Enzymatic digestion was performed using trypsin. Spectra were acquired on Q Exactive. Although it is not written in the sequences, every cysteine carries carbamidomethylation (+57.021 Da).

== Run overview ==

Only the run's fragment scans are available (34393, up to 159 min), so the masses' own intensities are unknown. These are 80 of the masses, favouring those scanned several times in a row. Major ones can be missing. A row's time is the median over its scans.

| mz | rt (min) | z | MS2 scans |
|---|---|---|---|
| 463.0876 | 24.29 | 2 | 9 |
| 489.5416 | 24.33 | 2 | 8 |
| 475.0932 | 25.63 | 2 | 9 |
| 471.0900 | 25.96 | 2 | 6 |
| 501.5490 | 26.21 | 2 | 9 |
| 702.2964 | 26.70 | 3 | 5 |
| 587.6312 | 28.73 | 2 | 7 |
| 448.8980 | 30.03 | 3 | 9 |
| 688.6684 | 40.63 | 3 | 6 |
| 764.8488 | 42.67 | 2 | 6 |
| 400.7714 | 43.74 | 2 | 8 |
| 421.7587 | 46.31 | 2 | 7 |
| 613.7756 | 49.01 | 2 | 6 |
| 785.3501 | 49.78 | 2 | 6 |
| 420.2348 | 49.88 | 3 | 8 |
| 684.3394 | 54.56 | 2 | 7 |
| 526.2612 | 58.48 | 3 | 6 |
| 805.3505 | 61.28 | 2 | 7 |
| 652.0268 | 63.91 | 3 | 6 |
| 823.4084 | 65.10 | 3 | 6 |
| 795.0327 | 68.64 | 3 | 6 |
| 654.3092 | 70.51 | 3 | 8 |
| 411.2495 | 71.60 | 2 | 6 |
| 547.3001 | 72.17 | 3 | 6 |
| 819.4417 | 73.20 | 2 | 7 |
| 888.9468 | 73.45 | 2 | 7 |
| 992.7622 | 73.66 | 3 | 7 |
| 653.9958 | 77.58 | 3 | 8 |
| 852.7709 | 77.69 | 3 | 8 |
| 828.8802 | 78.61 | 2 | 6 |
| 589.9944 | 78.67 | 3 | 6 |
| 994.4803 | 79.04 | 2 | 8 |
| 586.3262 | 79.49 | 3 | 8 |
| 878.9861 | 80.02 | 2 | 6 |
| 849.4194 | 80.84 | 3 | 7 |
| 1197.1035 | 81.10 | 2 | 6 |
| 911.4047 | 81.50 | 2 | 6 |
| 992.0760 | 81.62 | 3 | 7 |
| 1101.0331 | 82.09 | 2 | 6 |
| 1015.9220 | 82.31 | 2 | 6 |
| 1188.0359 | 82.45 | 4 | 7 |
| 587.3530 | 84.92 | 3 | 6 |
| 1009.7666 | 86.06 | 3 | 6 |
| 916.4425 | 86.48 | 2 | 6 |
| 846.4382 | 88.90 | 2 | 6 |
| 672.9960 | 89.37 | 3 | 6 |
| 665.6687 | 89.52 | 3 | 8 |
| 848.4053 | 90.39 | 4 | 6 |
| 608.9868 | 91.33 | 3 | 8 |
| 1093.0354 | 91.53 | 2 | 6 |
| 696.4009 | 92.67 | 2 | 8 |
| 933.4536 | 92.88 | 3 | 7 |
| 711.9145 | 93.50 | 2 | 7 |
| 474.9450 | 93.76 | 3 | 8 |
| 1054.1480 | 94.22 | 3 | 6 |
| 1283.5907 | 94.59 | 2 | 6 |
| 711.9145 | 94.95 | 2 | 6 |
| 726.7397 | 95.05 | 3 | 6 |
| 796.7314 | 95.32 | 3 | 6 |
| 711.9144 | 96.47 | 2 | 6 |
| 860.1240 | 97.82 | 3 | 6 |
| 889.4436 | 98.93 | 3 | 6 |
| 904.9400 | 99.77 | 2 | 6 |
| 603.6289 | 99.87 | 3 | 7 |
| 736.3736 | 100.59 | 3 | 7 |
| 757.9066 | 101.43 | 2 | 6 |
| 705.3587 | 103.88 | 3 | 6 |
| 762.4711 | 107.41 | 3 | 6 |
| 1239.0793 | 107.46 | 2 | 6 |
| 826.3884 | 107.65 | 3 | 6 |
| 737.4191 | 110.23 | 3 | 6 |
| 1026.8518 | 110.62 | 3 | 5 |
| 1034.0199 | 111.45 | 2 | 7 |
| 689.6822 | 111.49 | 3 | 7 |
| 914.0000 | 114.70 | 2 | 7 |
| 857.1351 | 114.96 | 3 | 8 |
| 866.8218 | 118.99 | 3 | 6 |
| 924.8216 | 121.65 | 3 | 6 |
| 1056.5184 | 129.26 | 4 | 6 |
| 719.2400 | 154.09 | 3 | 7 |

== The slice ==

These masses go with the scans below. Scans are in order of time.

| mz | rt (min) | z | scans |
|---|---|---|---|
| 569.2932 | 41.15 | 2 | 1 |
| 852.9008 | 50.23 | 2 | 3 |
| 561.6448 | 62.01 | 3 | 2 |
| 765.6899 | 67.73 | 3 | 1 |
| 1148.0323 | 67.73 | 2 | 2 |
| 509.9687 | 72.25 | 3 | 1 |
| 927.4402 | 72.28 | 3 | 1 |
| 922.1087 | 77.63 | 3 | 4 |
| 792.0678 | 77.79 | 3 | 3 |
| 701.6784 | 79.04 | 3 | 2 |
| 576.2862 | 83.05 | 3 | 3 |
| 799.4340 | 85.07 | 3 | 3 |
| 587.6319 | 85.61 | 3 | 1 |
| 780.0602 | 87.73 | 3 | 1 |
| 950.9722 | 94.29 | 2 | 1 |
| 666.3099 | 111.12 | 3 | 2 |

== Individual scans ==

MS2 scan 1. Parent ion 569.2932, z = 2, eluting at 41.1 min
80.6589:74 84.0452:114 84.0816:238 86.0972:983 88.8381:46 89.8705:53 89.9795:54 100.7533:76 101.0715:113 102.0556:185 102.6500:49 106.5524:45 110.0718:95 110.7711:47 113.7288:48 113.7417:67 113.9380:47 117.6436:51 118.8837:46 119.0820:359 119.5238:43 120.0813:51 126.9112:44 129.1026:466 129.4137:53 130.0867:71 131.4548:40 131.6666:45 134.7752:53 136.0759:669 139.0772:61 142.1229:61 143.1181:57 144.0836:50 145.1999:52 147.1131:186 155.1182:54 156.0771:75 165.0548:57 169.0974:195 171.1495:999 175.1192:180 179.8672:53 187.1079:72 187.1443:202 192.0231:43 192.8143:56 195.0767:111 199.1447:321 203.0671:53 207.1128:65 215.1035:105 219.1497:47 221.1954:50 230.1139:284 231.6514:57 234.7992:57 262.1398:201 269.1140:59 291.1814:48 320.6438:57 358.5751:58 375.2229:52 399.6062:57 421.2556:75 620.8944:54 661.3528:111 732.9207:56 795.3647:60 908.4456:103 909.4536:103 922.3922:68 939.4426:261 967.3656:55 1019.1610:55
What it could be:
* VVYDANTIDK, 0.98
Peak identities:
a2 171.1495
immonium L/I 86.0972
immonium Y 136.0759
y1-H2O 129.1026
b2 199.1447
y8 939.4426
immonium K-NH3 84.0816
y2 262.1398
y1 147.1131
y6 661.3528
y1-NH3 130.0867
y3 375.2229

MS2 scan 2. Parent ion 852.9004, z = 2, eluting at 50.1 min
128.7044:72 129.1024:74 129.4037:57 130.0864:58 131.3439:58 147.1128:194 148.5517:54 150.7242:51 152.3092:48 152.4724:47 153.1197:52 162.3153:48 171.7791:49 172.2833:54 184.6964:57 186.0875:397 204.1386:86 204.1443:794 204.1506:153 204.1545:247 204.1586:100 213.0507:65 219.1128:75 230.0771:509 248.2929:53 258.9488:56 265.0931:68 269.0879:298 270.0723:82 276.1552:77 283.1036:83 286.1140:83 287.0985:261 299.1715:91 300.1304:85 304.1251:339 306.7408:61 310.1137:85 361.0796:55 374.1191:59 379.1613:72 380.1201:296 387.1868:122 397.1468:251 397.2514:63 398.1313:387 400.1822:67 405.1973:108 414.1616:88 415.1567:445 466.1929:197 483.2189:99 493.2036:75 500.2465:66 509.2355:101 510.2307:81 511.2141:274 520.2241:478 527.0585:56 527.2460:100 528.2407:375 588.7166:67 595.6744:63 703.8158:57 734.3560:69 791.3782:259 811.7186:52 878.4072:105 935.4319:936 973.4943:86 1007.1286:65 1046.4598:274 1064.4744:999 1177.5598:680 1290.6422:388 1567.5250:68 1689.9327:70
What it could be:
* DNGQLIEGSGTIDEEK, 0.99
Peak identities:
y10 1064.4744
y9 935.4319
y11 1177.5598
b2 230.0771
y4 520.2241
b4 415.1567
int GQ 186.0875
y12 1290.6422
b4-NH3 398.1313
b5 528.2407
b3-H2O 269.0879
y10-H2O 1046.4598
b5-NH3 511.2141
b3 287.0985
y7 791.3782
b4-H2O 397.1468
y1 147.1128
y3-H2O 387.1868
y3 405.1973
y8 878.4072
int GQL 299.1715
int NGQ 300.1304
b3-NH3 270.0723
b5-H2O 510.2307
y2 276.1552
y1-H2O 129.1024
y6 734.3560
a5 500.2465
b2-NH3 213.0507
int DEE 374.1191
y1-NH3 130.0864

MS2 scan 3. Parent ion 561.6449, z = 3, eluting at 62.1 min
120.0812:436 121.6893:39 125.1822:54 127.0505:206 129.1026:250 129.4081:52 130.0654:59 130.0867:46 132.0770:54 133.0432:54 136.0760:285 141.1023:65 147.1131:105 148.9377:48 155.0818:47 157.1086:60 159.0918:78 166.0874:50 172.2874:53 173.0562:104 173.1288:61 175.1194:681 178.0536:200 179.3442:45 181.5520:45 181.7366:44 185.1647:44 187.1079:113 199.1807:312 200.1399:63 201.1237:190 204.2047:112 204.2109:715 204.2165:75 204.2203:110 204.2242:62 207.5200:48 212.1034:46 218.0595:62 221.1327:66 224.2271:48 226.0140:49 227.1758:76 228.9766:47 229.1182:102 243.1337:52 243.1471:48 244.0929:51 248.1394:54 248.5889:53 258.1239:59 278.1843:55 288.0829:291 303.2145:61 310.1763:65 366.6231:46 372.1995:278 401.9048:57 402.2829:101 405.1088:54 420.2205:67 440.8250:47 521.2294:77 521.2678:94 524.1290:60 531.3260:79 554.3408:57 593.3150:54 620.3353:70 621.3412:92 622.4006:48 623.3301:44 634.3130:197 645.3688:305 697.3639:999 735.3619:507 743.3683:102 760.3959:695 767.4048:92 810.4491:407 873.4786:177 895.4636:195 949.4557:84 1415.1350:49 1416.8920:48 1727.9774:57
What it could be:
* RQSPIDLIDNEVKR, 0.99
Peak identities:
b6 697.3639
y6 760.3959
y1 175.1194
b7 810.4491
y5 645.3688
b3 372.1995
y7 873.4786
y6-NH3 743.3683
y3 402.2829
y4 531.3260
y2 303.2145
y1-H2O 157.1086

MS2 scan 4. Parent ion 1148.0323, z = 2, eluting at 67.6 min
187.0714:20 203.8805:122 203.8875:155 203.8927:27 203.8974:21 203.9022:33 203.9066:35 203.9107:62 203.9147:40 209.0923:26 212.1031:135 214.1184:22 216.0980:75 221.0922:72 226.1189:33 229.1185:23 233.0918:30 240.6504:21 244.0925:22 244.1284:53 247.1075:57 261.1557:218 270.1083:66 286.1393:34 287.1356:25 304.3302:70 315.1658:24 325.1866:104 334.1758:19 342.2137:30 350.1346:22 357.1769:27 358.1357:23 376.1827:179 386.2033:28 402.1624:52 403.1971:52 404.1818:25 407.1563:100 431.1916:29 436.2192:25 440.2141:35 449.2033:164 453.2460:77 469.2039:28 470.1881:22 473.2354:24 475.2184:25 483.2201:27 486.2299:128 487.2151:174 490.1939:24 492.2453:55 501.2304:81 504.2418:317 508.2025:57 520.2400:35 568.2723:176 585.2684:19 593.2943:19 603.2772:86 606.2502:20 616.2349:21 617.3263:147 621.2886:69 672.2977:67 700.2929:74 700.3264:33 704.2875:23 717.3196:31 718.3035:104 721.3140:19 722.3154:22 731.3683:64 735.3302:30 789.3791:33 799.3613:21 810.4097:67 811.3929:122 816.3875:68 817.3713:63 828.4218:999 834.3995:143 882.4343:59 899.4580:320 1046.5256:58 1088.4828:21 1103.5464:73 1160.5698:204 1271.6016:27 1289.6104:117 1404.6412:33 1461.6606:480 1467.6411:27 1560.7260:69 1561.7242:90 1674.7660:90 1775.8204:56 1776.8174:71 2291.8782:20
What it could be:
* YGIDATNVGDEGGFAPNIQDNK, 0.99
Peak identities:
y7 828.4218
y14 1461.6606
y8 899.4580
y4 504.2418
y2 261.1557
y11 1160.5698
y3 376.1827
int PNIQD 568.2723
y4-NH3 487.2151
b4 449.2033
y5 617.3263
b8 834.3995
int PN 212.1031
y4-H2O 486.2299
y7-NH3 811.3929
y12 1289.6104
int PNI 325.1866
b7-NH3 718.3035
y15 isotope 1561.7242
y16 1674.7660
b6-H2O 603.2772
int PNIQ 453.2460
int TN 216.0980
y10 1103.5464
b2 221.0922
y17 isotope 1776.8174
y15 1560.7260
b6 621.2886
b8-H2O 816.3875
y7-H2O 810.4097
y6 731.3683
b8-NH3 817.3713
y8-NH3 882.4343
y9 1046.5256
y17 1775.8204
a5 492.2453
y2-NH3 244.1284
int DATN 402.1624
b5 520.2400
int GID 286.1393
y13 1404.6412
b7-H2O 717.3196
b7 735.3302
b4-H2O 431.1916
int ATNV 386.2033
int IQD 357.1769
y12-H2O 1271.6016
b15 1467.6411
int ATN 287.1356
int TNV 315.1658
int QDN 358.1357
int ID 229.1185
int NV 214.1184
int QD 244.0925
int DA 187.0714
b3 334.1758
a6 593.2943

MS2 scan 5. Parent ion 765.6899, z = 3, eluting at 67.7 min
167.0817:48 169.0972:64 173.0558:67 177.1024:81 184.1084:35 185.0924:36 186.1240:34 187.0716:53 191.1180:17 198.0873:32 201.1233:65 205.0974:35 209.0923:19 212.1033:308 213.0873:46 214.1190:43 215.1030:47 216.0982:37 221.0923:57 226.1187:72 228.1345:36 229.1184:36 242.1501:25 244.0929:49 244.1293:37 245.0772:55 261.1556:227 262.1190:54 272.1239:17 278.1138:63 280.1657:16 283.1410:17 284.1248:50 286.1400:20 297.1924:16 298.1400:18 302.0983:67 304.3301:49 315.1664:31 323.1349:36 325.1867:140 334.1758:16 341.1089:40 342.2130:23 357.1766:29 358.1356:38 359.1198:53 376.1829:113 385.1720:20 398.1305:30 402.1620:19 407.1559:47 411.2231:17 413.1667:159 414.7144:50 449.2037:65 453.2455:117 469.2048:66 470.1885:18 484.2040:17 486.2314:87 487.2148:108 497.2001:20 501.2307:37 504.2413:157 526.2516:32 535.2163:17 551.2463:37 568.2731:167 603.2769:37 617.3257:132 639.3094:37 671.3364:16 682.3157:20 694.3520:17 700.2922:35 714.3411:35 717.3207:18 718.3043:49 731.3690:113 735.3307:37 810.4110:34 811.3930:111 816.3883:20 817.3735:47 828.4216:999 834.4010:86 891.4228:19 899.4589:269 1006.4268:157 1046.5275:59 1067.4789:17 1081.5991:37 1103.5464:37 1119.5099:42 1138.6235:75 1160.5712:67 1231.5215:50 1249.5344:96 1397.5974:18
The same neutral mass as scan 4, in a different charge state and at about the same time. The peaks in common include scan 4's y4, y5, y6, y7, y8, y9, y10 and y11.
What it could be:
* YGIDATNVGDEGGFAPNIQDNK, 0.99
Peak identities:
y7 828.4216
int PN 212.1033
y8 899.4589
y2 261.1556
int PNIQD 568.2731
y4 504.2413
int PNI 325.1867
y5 617.3257
int PNIQ 453.2455
y3 376.1829
y6 731.3690
y7-NH3 811.3930
y4-NH3 487.2148
b13 1249.5344
y4-H2O 486.2314
b8 834.4010
int GF-CO 177.1024
int GD 173.0558
y11 1160.5712
int GDE 302.0983
int ID-CO 201.1233
b4 449.2037
int AP 169.0972
y9 1046.5275
b2 221.0923
int DE 245.0772
int GGF 262.1190
int GDEG 359.1198
int DA 187.0716
b13-H2O 1231.5215
y7^2 414.7144
int QD 244.0929
b7-NH3 718.3043
b8-NH3 817.3735
int NV 214.1190
int QDN 358.1356
y10 1103.5464
y2-NH3 244.1293
b6-H2O 603.2769
int TN 216.0982
b7 735.3307
int NI 228.1345
int ID 229.1184
int PN-CO 184.1084
int GF 205.0974
y6-NH3 714.3411
y7-H2O 810.4110
int NV-CO 186.1240
int TN-H2O 198.0873
int TNV 315.1664
int IQD 357.1766
int IQ 242.1501
b8-H2O 816.3883
int PNIQDN 682.3157
int GID 286.1400
int DATN 402.1620
b9 891.4228
b7-H2O 717.3207
int APN 283.1410
int VGD 272.1239
b3 334.1758

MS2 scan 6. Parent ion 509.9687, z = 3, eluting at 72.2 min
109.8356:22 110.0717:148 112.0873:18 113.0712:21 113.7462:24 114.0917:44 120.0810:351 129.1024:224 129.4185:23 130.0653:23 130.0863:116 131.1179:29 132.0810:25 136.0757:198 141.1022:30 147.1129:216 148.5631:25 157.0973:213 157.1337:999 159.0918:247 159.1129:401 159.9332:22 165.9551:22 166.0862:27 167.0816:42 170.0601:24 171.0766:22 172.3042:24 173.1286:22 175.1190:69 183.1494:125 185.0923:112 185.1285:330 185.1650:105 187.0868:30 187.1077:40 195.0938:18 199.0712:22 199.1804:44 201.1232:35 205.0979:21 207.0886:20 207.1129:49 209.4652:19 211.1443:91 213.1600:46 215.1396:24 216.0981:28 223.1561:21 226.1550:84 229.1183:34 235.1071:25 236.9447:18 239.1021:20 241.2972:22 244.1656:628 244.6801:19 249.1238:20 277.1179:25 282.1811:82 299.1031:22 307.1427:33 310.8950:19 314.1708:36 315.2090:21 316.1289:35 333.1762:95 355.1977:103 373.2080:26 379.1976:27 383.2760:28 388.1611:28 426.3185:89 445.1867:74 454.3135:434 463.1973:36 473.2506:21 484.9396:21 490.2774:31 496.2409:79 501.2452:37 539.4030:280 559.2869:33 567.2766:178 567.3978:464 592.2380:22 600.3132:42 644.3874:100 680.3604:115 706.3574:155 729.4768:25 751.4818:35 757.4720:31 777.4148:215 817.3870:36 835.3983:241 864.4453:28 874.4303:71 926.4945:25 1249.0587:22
What it could be:
* RLIAIPSPLAYGEK, 0.99
Peak identities:
b5 567.3978
b4 454.3135
a5 539.4030
y1-H2O 129.1024
y1 147.1129
y7 777.4148
immonium Y 136.0757
y5 567.2766
y1-NH3 130.0863
y6 680.3604
y3 333.1762
a4 426.3185
int AIP 282.1811
y4 496.2409
b7 751.4818
b3 383.2760
y8 864.4453
immonium R-NH3 112.0873

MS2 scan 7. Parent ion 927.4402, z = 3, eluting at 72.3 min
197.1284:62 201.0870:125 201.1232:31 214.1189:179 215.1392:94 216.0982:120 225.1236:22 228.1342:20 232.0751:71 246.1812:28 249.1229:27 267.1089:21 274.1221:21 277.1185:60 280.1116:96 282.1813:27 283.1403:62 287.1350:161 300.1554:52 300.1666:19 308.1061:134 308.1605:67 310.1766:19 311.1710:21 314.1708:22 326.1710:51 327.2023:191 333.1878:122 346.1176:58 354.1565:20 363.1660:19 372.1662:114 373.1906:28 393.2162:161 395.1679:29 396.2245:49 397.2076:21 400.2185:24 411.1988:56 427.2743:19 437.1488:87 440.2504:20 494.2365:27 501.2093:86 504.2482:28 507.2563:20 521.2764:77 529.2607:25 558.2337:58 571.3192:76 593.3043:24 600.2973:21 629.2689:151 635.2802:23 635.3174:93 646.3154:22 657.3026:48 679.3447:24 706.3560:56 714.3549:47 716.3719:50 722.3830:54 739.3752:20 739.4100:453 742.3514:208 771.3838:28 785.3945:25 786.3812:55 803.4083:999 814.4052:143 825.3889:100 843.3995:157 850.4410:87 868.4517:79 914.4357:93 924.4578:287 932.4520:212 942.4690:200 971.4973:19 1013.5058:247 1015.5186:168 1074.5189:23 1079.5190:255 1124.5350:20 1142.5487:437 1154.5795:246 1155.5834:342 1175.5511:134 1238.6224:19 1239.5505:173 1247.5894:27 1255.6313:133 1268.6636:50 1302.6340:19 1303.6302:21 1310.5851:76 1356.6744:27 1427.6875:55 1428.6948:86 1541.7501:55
What it could be: unidentified

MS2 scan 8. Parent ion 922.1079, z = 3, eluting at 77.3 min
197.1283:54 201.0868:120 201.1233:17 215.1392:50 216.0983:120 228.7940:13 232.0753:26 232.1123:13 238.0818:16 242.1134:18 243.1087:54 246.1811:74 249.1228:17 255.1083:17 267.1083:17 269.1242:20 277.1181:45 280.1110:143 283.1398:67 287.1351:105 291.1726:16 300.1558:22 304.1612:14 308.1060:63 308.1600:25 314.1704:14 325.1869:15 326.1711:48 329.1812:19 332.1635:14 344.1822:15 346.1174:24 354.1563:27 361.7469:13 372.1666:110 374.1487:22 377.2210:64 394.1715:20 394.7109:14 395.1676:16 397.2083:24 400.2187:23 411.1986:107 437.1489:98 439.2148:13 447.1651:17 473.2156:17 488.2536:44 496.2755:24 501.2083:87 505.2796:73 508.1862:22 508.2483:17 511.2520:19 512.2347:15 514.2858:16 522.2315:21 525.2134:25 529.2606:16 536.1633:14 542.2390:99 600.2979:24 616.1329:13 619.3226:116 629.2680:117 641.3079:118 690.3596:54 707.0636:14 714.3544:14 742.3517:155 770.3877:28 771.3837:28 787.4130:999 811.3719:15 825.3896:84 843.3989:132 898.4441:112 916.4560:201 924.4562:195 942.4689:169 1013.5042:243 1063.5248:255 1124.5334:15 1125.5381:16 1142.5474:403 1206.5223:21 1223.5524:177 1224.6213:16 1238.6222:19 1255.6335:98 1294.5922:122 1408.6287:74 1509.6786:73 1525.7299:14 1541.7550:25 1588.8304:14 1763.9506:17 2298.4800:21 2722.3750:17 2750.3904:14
What it could be: unidentified

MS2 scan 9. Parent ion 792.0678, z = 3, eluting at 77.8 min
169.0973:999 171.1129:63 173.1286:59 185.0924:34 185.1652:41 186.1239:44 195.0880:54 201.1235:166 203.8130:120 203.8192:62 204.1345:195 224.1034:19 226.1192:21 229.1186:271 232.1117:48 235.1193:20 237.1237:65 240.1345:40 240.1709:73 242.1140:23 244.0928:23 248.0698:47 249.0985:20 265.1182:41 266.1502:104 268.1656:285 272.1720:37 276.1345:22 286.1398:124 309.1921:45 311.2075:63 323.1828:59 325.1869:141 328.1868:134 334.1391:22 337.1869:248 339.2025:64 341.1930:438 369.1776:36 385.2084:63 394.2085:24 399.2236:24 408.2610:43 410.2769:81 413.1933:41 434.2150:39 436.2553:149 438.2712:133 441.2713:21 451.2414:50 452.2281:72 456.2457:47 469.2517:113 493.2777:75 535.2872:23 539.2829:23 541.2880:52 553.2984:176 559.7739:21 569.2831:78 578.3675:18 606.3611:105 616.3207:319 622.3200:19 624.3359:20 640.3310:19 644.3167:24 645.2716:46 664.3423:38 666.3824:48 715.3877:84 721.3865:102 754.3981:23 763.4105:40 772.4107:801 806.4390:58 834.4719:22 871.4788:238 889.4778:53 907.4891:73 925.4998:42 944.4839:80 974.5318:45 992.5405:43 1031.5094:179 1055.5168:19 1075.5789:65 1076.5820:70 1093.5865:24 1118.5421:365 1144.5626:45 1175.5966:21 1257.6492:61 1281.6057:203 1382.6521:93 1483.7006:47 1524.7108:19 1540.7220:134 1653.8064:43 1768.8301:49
What it could be:
* PAPAVGIDLGTTYSCVGVFQHGK, 0.99
Peak identities:
b2 169.0973
y7 772.4107
y3 341.1930
y10 1118.5421
y5 616.3207
int PAV 268.1656
int ID 229.1186
b4 337.1869
y8 871.4788
y11 1281.6057
y2 204.1345
y9 1031.5094
int PAVGID 553.2984
int ID-CO 201.1235
b5 436.2553
int PAVG 325.1869
y14 1540.7220
int PAVGI 438.2712
int GID 286.1398
y4 469.2517
b7 606.3611
b3 266.1502
b8 721.3865
y12 1382.6521
y6 715.3877
b6 493.2777
y4-NH3 452.2281
b12-H2O isotope 1076.5820
int TY-CO 237.1237
b12-H2O 1075.5789
int APAV 339.2025
int AV 171.1129
int VGID 385.2084
y3-H2O 323.1828
int HG 195.0880
y4-H2O 451.2414
y16 1768.8301
y13 1483.7006
int SC 248.0698
a4 309.1921
b11-H2O 974.5318
y2-H2O 186.1239
b11 992.5405
a5 408.2610
y15 1653.8064
int TY 265.1182
int FQH 413.1933
int APA 240.1345
b12 1093.5865
int GIDL 399.2236
b9 834.4719
int FQ 276.1345
y10^2 559.7739
a7 578.3675

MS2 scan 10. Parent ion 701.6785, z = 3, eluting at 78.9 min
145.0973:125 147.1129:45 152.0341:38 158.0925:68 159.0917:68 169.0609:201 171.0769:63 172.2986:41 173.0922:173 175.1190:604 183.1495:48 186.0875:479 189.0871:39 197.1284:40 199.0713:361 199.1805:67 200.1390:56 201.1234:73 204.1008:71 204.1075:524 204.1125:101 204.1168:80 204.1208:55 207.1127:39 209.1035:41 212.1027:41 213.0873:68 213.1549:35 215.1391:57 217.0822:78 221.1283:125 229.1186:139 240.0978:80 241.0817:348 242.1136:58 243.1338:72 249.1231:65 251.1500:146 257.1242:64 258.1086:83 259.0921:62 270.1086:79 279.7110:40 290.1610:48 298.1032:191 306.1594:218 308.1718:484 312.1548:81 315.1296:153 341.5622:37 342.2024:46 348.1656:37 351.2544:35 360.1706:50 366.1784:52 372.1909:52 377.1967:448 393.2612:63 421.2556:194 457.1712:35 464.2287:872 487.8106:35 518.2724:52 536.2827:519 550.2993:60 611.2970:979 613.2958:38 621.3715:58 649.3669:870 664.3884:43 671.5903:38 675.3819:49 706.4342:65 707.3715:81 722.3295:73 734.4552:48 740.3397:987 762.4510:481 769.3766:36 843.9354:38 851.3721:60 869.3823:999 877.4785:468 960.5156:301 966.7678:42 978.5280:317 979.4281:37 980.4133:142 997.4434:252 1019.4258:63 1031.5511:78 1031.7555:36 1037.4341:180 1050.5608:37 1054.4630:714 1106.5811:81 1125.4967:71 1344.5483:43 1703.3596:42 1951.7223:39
What it could be:
* VAHLDILDTAGQEEFSAMR, 0.99
Peak identities:
y7 869.3823
y6 740.3397
y5 611.2970
y4 464.2287
b6 649.3669
y9 1054.4630
y1 175.1190
b5 536.2827
b3 308.1718
b7 762.4510
int GQ 186.0875
b8 877.4785
y3 377.1967
int DT-H2O 199.0713
int EE-H2O 241.0817
b9 978.5280
b9-H2O 960.5156
y8 997.4434
y2 306.1594
b4 421.2556
y9-NH3 1037.4341
int TA 173.0922
int GQE 315.1296
int HL 251.1500
y8-NH3 980.4133
int LD 229.1186
int TA-CO 145.0973
int QE 258.1086
b11 1106.5811
int QE-H2O 240.0978
int DT 217.0822
b10-H2O 1031.5511
int LD-CO 201.1234
y6-H2O 722.3295
y10 1125.4967
y1-NH3 158.0925
int AGQ 257.1242
a4 393.2612
int EE 259.0921
y7-H2O 851.3721
a6 621.3715
b5-H2O 518.2724
int HLD 366.1784
y3-NH3 360.1706
a7 734.4552
b3-H2O 290.1610
int LDI 342.2024
int AH 209.1035
int DT-CO 189.0871
y8-H2O 979.4281

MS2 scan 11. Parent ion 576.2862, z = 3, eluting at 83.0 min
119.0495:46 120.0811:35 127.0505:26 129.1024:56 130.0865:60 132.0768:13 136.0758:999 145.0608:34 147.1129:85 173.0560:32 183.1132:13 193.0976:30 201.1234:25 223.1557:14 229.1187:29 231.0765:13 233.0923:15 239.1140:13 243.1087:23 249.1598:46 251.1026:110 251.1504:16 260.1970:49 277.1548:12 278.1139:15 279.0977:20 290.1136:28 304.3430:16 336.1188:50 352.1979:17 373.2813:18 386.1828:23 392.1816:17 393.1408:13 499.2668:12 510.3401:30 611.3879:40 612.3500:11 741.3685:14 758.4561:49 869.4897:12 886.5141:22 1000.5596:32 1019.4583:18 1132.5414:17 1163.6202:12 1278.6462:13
What it could be:
* DGYLDYNQFTHILK, 0.99
Peak identities:
immonium Y 136.0758
int DY-CO 251.1026
y1 147.1129
y1-NH3 130.0865
y1-H2O 129.1024
b3 336.1188
y2 260.1970
y6 758.4561
int YL-CO 249.1598
y5 611.3879
immonium F 120.0811
a2 145.0608
y8 1000.5596
b2 173.0560
y4 510.3401
int LD 229.1187
int LD-CO 201.1234
int NQ 243.1087
int FTH 386.1828
y7 886.5141
int DY 279.0977
y3 373.2813
int THI 352.1979
int YLD 392.1816
int HI 251.1504
int YN 278.1139
int HI-CO 223.1557
int TH 239.1140
y10 1278.6462
int DYN 393.1408
int FTHI 499.2668
y7-NH3 869.4897
int YL 277.1548
y9 1163.6202

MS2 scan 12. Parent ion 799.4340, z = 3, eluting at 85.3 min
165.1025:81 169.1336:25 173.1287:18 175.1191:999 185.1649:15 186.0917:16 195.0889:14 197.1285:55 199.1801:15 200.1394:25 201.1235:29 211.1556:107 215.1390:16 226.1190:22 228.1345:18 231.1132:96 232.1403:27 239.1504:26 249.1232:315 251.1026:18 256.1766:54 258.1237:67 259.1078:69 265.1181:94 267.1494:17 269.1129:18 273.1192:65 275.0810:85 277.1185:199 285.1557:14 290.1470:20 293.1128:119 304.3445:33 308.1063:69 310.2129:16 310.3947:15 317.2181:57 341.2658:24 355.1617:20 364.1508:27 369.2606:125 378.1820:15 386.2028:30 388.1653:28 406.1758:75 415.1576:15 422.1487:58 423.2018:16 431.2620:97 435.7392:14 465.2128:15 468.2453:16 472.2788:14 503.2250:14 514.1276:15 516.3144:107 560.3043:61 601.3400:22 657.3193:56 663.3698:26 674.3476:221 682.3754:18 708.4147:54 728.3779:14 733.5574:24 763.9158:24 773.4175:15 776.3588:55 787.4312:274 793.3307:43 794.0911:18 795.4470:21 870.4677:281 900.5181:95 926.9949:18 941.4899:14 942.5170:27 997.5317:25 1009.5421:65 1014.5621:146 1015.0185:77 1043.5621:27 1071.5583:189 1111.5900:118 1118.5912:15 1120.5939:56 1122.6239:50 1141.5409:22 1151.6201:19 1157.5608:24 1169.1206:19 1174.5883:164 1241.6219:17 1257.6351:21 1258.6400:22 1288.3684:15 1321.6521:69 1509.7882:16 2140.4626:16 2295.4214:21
What it could be:
* RVLPGGQSFEWLRPQELLDR, 0.99
Peak identities:
y1 175.1191
y7 870.4677
b10 1071.5583
b3 369.2606
b19^2 1111.5900
y4 516.3144
y2-NH3 273.1192
y8-NH3 1009.5421
y19^2 1120.5939
b2 256.1766
b7 708.4147
y9-NH3 1122.6239
y3-NH3 386.2028
a10 1043.5621
b9 942.5170
int SFE 364.1508
y10^2 663.3698
b2-NH3 239.1504
b17^2 997.5317
a3 341.2658
b13^2 763.9158
b11 isotope 1258.6400
b11 1257.6351
b8 795.4470
int PQE 355.1617
y2 290.1470
int VLP 310.2129
int PQEL 468.2453
b13-NH3 1509.7882
y6 773.4175
y7^2 435.7392

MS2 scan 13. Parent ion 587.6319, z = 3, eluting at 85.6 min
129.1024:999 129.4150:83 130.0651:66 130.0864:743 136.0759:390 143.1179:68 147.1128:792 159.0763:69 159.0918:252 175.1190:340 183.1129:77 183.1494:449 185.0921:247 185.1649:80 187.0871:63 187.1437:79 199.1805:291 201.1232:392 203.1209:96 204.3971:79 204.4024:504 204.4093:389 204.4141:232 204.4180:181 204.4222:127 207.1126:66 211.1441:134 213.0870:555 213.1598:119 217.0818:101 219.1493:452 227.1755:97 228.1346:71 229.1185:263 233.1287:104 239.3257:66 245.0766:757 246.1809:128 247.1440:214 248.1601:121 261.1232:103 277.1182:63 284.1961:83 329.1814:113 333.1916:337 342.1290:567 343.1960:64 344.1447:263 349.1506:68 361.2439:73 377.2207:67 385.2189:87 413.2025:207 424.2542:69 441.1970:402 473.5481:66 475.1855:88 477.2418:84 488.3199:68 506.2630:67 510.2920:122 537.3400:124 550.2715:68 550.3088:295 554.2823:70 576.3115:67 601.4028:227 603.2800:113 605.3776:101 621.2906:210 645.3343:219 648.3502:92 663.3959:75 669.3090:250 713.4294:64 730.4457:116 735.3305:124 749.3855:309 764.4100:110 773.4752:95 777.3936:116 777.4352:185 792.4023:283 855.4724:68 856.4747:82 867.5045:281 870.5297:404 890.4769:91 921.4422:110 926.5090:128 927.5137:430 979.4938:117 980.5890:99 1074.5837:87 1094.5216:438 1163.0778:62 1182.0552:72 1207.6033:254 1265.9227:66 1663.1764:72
What it could be:
* IPDEVIDMVKDEMVK, 0.99
Peak identities:
y1-H2O 129.1024
y1 147.1128
y1-NH3 130.0864
int PDE 342.1290
a2 183.1494
y9 1094.5216
int PDEV 441.1970
y6 749.3855
int DEV 344.1447
y10 1207.6033
int PDEVID 669.3090
y5 621.2906
b2 211.1441
y2 246.1809
y8 979.4938
y5-H2O 603.2800
int DEMV 475.1855
b5 554.2823
y4 506.2630
y3 377.2207
int VKD 343.1960

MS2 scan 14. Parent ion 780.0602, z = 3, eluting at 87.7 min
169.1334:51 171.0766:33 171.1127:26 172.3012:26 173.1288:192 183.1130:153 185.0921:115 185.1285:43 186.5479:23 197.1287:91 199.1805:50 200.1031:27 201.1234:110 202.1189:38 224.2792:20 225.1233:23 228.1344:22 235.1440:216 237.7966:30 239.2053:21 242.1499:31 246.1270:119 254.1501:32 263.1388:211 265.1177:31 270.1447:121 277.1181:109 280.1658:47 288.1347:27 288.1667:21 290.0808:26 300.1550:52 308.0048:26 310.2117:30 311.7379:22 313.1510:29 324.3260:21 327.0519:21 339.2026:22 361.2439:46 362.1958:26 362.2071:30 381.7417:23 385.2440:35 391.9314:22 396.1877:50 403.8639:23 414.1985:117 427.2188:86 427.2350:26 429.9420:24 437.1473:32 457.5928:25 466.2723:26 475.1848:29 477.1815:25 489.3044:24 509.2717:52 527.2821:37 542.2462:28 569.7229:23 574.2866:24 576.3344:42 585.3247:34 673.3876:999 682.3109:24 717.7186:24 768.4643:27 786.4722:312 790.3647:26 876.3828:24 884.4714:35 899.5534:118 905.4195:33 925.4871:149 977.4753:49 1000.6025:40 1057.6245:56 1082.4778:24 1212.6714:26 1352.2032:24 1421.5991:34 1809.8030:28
What it could be:
* VTSPSIEFECMGTIIPSQTIK, 0.99
Peak identities:
y6 673.3876
y7 786.4722
a2 173.1288
b2-H2O 183.1130
b3-H2O 270.1447
y8 899.5534
int PSQT 414.1985
int SP 185.0921
b2 201.1234
int EF 277.1181
int PSIE 427.2188
y10 1057.6245
y3 361.2439
y5 576.3344
y9 1000.6025
int PSQTI 527.2821
int GTII 385.2440
b6 585.3247
b13-H2O 1421.5991
int FEC 437.1473
int PSQ 313.1510
y7-H2O 768.4643
int EC 290.0808
y4 489.3044
int PSIEF 574.2866

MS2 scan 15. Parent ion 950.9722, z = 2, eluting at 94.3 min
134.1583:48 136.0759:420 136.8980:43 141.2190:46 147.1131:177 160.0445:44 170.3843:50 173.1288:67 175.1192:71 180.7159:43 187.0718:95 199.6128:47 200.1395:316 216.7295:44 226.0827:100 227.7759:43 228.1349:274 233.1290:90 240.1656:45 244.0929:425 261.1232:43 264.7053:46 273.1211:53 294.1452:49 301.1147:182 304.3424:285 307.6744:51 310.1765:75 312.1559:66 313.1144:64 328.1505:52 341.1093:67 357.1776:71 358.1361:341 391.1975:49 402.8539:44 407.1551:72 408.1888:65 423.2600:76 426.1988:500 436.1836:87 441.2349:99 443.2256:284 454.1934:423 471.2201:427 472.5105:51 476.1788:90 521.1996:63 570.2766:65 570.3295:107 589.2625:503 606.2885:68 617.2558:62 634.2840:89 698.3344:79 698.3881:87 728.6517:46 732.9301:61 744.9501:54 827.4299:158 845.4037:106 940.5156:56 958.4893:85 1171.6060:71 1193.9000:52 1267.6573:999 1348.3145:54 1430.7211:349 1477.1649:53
What it could be:
* GGENIYPTEIEQFLYK, 0.99
Peak identities:
y10 1267.6573
b5 471.2201
b3 244.0929
b5-NH3 454.1934
immonium Y 136.0759
y11 1430.7211
b4 358.1361
int NI-CO 200.1395
a5 443.2256
int NI 228.1349
int GEN 301.1147
y1 147.1131
y6 827.4299
y4 570.3295
b3-H2O 226.0827
int PTEI 441.2349
int GE 187.0718
int YP-CO 233.1290
b6 634.2840
y5 698.3881
int PTEIEQ 698.3344
y3 423.2600
y2 310.1765
int ENI 357.1776
a6 606.2885
b4-NH3 341.1093
int PTEIE 570.2766
b6-NH3 617.2558
y7 940.5156
int PTE 328.1505
int NIY 391.1975
int YP 261.1232

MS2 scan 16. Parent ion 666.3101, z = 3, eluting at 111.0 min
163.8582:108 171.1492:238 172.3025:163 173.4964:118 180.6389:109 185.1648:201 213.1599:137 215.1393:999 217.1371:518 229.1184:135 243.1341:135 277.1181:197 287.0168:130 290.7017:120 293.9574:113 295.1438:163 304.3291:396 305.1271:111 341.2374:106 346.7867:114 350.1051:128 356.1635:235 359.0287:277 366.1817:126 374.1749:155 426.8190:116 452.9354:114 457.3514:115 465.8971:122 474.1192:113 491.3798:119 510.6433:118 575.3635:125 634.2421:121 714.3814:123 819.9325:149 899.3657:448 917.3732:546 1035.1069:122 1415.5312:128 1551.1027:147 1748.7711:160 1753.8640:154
What it could be: not identified

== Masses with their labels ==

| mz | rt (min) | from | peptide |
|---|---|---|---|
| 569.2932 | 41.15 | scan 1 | VVYDANTIDK |
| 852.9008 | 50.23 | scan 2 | DNGQLIEGSGTIDEEK |
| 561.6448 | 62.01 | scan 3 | RQSPIDLIDNEVKR |
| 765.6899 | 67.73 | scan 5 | YGIDATNVGDEGGFAPNIQDNK |
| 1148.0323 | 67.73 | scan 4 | YGIDATNVGDEGGFAPNIQDNK |
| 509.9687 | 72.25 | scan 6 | RLIAIPSPLAYGEK |
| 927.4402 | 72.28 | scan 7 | not assigned |
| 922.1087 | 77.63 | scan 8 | not assigned |
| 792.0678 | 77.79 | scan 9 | PAPAVGIDLGTTYSCVGVFQHGK |
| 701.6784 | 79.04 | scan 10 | VAHLDILDTAGQEEFSAMR |
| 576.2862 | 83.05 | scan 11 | DGYLDYNQFTHILK |
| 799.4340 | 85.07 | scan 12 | RVLPGGQSFEWLRPQELLDR |
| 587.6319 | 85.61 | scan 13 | IPDEVIDMVKDEMVK |
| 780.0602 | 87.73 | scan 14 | VTSPSIEFECMGTIIPSQTIK |
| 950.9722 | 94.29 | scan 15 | GGENIYPTEIEQFLYK |
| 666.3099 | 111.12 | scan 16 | not assigned |